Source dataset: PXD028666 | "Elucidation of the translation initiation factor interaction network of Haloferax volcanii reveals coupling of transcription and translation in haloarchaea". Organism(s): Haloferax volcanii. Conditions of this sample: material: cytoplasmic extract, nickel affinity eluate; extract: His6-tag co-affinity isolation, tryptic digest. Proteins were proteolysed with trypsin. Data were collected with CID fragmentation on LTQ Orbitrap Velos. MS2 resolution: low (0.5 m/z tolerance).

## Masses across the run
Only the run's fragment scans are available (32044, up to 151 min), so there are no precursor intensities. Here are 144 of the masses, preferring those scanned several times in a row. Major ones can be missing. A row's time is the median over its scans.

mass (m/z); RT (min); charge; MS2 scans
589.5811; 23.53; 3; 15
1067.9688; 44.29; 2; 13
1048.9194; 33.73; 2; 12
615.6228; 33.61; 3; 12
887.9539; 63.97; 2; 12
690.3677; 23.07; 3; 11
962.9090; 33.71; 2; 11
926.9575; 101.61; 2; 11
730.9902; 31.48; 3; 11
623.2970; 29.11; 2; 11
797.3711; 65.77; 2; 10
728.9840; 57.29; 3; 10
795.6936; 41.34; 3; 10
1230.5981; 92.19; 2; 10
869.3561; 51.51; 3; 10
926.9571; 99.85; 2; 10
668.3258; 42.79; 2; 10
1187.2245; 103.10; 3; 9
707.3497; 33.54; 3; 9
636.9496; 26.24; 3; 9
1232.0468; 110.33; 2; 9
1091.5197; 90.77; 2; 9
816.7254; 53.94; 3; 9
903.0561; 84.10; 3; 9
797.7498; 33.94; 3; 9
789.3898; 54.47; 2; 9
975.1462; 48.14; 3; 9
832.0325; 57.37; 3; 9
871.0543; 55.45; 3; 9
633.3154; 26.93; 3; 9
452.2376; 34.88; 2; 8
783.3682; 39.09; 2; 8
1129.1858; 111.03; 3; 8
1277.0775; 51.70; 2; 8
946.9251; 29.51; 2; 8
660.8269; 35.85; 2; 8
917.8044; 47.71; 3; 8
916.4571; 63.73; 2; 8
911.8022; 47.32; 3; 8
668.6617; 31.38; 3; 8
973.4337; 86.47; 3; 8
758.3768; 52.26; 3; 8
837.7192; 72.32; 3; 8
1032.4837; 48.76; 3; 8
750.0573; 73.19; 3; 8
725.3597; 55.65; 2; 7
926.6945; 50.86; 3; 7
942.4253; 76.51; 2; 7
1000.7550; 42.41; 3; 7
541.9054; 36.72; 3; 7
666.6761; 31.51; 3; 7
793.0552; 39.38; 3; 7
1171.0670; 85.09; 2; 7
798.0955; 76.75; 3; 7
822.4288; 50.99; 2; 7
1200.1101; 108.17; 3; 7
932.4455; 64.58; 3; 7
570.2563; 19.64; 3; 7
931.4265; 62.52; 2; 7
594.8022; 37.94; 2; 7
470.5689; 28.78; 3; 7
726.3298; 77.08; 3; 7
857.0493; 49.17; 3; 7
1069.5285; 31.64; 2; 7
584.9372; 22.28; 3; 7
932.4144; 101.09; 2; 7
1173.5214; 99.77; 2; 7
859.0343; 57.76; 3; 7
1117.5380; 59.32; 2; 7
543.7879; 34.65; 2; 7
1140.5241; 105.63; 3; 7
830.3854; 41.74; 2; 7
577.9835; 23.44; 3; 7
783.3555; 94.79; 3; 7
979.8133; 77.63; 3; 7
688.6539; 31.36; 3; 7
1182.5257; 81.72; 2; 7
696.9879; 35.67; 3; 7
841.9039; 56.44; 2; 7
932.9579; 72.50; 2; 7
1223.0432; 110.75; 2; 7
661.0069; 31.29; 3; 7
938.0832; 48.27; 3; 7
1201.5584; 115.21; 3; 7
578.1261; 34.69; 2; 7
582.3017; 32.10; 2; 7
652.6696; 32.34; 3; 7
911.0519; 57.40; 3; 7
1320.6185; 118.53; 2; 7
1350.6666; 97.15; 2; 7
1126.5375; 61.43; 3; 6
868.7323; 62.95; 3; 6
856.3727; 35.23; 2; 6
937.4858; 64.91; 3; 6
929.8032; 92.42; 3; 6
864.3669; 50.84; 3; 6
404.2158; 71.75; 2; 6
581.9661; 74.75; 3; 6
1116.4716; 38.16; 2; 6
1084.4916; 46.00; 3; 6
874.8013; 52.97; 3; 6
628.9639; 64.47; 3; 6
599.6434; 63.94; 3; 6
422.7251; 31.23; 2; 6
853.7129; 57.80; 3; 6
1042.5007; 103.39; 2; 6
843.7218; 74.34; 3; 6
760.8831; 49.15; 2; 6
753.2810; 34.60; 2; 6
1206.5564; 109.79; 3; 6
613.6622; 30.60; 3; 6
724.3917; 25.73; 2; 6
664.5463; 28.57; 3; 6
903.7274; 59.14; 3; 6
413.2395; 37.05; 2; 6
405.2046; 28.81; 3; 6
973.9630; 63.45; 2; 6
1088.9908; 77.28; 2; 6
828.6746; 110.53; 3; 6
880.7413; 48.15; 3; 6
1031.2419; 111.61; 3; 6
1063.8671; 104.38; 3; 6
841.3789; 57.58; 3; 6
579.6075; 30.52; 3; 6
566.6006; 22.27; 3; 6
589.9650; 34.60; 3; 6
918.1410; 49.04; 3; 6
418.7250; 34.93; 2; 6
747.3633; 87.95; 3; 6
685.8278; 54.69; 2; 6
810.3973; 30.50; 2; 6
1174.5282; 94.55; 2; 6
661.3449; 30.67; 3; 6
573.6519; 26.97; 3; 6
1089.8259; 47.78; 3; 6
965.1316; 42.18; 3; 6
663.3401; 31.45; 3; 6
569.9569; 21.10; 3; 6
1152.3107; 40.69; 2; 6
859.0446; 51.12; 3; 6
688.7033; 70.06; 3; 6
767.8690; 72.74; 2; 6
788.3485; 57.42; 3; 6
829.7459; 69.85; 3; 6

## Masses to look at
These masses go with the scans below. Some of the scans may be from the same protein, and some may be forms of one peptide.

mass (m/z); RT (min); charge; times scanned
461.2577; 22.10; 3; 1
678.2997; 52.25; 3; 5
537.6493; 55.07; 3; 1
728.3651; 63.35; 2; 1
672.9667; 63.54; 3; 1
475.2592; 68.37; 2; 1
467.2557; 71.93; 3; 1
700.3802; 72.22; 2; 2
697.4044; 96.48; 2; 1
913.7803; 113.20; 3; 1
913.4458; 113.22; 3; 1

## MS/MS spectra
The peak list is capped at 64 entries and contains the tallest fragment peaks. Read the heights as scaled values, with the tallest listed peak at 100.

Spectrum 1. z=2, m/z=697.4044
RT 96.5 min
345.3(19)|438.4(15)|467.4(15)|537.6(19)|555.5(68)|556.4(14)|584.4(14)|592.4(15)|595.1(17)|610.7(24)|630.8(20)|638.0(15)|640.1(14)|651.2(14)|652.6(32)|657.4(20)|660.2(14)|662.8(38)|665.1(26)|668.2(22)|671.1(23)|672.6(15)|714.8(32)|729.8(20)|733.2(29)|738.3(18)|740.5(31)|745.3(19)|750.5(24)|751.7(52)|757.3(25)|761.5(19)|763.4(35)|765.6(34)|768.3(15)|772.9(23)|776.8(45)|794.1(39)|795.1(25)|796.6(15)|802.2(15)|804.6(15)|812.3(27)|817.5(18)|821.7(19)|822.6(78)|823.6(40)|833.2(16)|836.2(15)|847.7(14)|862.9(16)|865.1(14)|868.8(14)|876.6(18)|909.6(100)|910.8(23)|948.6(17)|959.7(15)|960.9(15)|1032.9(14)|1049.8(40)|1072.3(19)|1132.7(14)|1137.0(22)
Fragment assignments: 345.3 (y3); 555.5 (y5); 765.6 (y7); 822.6 (y8); 909.6 (y9); 1049.8 (b11); 804.6 (y8-H2O); 467.4 (b5-H2O); 556.4 (y5 isotope); 823.6 (y8 isotope); 910.8 (y9 isotope)
Peptide candidates:
* TGVNLSGPIPLPTK: 0.99

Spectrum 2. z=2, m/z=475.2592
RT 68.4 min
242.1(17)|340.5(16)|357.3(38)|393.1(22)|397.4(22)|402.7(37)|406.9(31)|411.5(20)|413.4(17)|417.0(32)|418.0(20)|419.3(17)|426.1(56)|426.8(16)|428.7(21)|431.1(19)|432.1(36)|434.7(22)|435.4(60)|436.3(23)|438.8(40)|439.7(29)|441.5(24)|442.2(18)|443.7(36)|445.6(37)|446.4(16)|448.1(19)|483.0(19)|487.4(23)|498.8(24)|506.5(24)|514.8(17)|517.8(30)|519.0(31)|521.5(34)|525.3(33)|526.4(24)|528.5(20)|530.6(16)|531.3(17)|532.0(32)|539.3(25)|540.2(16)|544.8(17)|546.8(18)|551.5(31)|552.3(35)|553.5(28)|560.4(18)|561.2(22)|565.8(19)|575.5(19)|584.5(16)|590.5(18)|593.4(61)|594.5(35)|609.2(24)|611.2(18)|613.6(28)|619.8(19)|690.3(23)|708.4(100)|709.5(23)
Fragment assignments: 435.4 (y3); 506.5 (y4); 593.4 (y5); 708.4 (y6); 242.1 (b3); 357.3 (b4); 436.3 (y3 isotope); 709.5 (y6 isotope)
Peptide candidates:
* AGIDSAFIR: 0.99

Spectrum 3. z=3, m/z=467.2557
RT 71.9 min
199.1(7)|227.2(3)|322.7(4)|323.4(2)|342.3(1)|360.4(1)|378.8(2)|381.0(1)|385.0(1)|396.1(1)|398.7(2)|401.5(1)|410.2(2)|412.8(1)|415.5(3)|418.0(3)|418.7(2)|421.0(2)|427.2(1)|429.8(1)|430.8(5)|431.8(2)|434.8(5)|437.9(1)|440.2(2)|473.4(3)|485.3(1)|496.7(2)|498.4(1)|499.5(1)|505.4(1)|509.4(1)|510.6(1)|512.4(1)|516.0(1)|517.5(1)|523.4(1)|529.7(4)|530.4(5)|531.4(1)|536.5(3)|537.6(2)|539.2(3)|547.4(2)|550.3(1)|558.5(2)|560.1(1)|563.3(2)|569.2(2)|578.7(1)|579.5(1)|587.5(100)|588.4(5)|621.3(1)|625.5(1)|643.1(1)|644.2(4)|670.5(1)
Fragment assignments: 322.7 (y5++); 473.4 (y8++); 529.7 (y9++); 587.5 (y10++); 227.2 (b2); 199.1 (a2)
Peptide candidates:
* LIDLDADERALR: 0.90

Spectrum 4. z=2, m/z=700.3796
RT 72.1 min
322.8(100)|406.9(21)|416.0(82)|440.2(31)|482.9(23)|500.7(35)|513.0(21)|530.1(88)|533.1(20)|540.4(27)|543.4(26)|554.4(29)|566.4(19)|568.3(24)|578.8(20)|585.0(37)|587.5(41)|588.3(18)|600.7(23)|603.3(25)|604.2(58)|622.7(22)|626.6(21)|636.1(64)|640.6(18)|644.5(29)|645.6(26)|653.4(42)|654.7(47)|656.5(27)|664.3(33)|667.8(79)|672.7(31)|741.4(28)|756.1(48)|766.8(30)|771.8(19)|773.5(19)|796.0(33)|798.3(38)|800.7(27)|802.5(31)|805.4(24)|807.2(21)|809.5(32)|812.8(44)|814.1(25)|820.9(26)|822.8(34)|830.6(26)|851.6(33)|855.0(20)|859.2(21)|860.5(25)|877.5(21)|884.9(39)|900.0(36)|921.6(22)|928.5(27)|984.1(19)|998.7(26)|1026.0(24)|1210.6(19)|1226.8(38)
Fragment assignments: 644.5 (y5); 830.6 (y7); 416.0 (y7++); 530.1 (y9++); 587.5 (y10++); 741.4 (y6-H2O); 928.5 (y8-NH3)
Peptide candidates:
* LIDLDADERALR: 0.90

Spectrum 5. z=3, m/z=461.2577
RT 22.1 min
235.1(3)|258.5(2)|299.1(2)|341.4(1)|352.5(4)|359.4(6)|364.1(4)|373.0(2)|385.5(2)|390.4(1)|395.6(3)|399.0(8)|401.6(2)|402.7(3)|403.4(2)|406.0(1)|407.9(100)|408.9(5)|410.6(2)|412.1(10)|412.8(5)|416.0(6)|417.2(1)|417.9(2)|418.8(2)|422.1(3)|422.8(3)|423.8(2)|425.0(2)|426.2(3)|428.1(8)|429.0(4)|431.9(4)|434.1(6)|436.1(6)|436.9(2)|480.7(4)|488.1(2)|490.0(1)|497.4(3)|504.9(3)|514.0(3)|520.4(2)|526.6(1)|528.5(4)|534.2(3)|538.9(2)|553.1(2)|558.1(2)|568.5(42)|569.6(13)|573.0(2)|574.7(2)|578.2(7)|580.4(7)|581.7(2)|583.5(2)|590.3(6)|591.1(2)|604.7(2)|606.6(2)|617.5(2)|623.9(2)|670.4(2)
Fragment assignments: 580.4 (y4); 407.9 (y6++); 568.5 (b5); 569.6 (b5 isotope)
Peptide candidates:
* VKKPDPHYIER: 0.55

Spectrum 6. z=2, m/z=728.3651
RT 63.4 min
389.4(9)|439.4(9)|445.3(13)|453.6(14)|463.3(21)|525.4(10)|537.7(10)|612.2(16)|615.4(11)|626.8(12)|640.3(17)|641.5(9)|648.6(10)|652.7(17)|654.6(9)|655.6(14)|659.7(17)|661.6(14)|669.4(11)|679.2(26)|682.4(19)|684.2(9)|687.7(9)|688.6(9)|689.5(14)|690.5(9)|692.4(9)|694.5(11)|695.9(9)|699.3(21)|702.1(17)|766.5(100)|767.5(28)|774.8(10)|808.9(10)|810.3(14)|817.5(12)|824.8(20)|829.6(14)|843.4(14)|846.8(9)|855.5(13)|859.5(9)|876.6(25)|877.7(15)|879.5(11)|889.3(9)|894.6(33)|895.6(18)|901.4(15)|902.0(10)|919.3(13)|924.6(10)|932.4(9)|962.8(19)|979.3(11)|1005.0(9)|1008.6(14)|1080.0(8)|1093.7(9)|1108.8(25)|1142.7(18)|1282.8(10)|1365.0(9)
Fragment assignments: 669.4 (y5); 766.5 (y6); 894.6 (y7); 1108.8 (y9); 463.3 (b4); 924.6 (b8); 445.3 (b4-H2O); 767.5 (y6 isotope); 895.6 (y7 isotope)
Peptide candidates:
* SFLDVQPHEVER: 0.99

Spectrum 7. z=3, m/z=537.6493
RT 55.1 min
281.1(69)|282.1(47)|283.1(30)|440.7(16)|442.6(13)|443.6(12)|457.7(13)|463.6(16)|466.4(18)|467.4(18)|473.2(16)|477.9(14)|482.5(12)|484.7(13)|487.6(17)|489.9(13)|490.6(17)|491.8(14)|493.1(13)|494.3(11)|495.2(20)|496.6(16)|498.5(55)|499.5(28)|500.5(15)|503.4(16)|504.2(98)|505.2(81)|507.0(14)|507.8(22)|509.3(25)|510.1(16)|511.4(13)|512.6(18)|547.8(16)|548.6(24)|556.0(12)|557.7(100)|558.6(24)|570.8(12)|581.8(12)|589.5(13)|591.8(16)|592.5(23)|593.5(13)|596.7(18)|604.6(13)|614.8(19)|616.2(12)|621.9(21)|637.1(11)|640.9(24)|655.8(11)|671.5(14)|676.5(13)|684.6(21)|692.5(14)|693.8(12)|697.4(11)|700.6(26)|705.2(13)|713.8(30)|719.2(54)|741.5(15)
Fragment assignments: 507.8 (y9++); 557.7 (y10++); 498.5 (b4); 719.2 (b13++)
Peptide candidates:
* LLRDVGRTPLSVER: 0.75

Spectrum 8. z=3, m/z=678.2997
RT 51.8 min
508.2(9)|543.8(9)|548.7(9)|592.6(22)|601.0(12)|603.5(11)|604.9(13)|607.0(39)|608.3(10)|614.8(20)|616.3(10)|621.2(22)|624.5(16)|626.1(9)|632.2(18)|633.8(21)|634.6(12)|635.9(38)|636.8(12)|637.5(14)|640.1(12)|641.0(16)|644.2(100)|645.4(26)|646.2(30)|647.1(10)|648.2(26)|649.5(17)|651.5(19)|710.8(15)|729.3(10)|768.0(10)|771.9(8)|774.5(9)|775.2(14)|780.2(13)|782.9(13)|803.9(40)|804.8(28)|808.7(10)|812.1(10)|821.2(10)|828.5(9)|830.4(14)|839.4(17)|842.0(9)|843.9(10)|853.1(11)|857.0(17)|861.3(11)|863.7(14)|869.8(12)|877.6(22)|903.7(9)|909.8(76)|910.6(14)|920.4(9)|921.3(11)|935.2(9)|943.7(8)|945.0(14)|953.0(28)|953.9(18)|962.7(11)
Fragment assignments: 909.8 (y15++); 607.0 (y15+++); 953.0 (y16++); 635.9 (y16+++)
Peptide candidates:
* KSPDGEGTATWEHWEM[Oxidation]R: 0.90

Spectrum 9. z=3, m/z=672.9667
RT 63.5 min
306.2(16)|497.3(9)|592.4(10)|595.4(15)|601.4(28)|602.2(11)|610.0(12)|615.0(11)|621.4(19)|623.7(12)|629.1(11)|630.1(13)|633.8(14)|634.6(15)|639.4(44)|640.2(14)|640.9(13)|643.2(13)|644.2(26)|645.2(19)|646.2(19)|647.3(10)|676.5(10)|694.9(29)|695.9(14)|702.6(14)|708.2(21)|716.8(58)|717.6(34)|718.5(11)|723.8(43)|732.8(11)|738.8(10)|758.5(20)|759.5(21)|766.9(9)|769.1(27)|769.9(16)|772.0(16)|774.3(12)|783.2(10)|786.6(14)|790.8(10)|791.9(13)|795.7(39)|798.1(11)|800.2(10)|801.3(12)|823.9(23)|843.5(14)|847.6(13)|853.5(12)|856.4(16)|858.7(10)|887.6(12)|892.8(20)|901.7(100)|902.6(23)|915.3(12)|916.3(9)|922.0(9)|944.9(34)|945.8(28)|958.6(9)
Fragment assignments: 306.2 (y2); 621.4 (y4); 758.5 (y5); 887.6 (y6); 623.7 (y9++); 702.6 (y11++); 766.9 (y12++); 795.7 (y13++); 901.7 (y15++); 944.9 (y16++); 843.5 (b9); 856.4 (b15++); 922.0 (b16++)
Peptide candidates:
* KSPDGEGTATWEHWEMR: 0.99

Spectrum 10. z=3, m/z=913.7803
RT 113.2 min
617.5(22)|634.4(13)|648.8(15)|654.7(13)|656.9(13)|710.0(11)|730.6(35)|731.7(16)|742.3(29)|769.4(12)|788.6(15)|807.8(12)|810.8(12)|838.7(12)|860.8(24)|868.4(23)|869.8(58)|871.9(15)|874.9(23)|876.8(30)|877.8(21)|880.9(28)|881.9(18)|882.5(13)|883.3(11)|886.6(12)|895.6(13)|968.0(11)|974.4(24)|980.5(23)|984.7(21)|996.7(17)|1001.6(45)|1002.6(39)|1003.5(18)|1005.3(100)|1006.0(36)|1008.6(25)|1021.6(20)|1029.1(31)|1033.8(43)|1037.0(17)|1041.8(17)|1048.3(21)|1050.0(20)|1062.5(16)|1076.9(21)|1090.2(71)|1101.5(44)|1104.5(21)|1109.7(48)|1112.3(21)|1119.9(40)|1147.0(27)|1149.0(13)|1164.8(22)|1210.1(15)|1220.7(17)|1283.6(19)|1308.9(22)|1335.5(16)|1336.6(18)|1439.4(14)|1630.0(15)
Fragment assignments: 617.5 (y6); 730.6 (y7); 886.6 (y9); 1001.6 (y10); 1630.0 (y16); 980.5 (b8); 1109.7 (b9); 769.4 (b13++); 869.8 (b15++); 1005.3 (b18++); 731.7 (y7 isotope)
Peptide candidates:
* RAFDEFDVEPTTETVDGVINGGLTR isolated at M+1: 0.90

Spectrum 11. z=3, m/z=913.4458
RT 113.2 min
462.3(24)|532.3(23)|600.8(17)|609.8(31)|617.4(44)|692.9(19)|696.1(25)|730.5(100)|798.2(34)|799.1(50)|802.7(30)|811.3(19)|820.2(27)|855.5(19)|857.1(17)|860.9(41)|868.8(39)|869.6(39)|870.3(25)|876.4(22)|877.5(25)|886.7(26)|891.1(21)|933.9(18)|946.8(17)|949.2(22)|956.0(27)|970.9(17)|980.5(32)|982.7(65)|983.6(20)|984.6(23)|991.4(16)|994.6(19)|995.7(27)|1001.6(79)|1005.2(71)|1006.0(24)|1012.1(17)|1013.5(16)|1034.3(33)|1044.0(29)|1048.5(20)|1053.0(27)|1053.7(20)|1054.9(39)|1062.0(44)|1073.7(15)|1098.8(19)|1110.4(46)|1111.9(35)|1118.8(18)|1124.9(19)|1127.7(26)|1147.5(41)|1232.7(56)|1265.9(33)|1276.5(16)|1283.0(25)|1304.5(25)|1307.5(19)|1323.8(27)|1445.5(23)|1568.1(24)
Fragment assignments: 617.4 (y6); 730.5 (y7); 886.7 (y9); 1001.6 (y10); 1124.9 (y21++); 980.5 (b8); 1307.5 (b11); 820.2 (b14++); 1005.2 (b18++); 1062.0 (b19++); 1118.8 (b20++); 1147.5 (b21++); 984.6 (y10-NH3); 696.1 (b12-H2O++); 462.3 (a4); 1283.0 (b24++ or y24-H2O++)
Peptide candidates:
* RAFDEFDVEPTTETVDGVINGGLTR: 0.90

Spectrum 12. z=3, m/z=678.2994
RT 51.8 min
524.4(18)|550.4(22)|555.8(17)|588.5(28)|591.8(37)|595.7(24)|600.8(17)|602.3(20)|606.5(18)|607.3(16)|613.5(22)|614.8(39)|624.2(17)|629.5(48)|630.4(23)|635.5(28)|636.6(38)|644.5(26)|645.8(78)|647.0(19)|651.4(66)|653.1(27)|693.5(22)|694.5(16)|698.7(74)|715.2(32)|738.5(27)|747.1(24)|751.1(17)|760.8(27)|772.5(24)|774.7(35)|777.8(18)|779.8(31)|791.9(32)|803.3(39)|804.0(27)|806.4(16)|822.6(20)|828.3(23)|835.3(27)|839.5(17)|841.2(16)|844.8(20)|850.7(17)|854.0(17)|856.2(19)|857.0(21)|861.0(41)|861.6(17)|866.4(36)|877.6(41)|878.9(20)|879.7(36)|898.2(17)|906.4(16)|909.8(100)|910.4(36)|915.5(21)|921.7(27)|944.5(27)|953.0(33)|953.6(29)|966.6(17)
Compared with scan 9, the neutral mass is about 16.00 Da heavier. Shifted by that mass, divided by the ion's charge: that scan's y13++ to 803.3, y15++ to 909.8, y16++ to 953.0.
Fragment assignments: 595.7 (y8++); 803.3 (y13++); 861.0 (y14++); 909.8 (y15++); 953.0 (y16++); 944.5 (b10); 698.7 (b13++); 791.9 (b14++); 774.7 (y12++ or y5)
Peptide candidates:
* KSPDGEGTATWEHWEM[Oxidation]R: 0.98

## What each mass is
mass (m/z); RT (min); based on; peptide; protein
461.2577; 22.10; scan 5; VKKPDPHYIER (uncertain); HAD family hydrolase (A0A8T5CF77), if the peptide is right
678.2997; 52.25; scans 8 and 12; KSPDGEGTATWEHWEM[Oxidation]R; rps10p
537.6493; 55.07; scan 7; LLRDVGRTPLSVER (uncertain); GTP-binding protein (A0A8T5BXJ7), if the peptide is right
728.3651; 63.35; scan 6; SFLDVQPHEVER; GTP-binding protein (A0A8T5BXJ7)
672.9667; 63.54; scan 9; KSPDGEGTATWEHWEMR; rps10p
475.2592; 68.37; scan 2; AGIDSAFIR; HAD family hydrolase (A0A8T5CF77)
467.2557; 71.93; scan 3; LIDLDADERALR; rps10p
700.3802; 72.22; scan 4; LIDLDADERALR; rps10p
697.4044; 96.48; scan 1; TGVNLSGPIPLPTK; rps10p
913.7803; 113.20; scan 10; RAFDEFDVEPTTETVDGVINGGLTR isolated at M+1; HAD family hydrolase (A0A8T5CF77)
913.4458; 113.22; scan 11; RAFDEFDVEPTTETVDGVINGGLTR; HAD family hydrolase (A0A8T5CF77)

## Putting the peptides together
- Scans 1, 3, 4, 8, 9 and 12: 3 peptides of Small ribosomal subunit protein uS10 (rps10p, A0A384LFL3). These scans cover residues 30-43, 51-67 and 72-83 of its 102 residues.
- Scans 2, 10 and 11: 2 peptides of HAD family hydrolase (JK351_12890, A0A8T5CF77). These scans cover residues 29-53 and 180-188 of its 215 residues. Scan 5 may belong here too.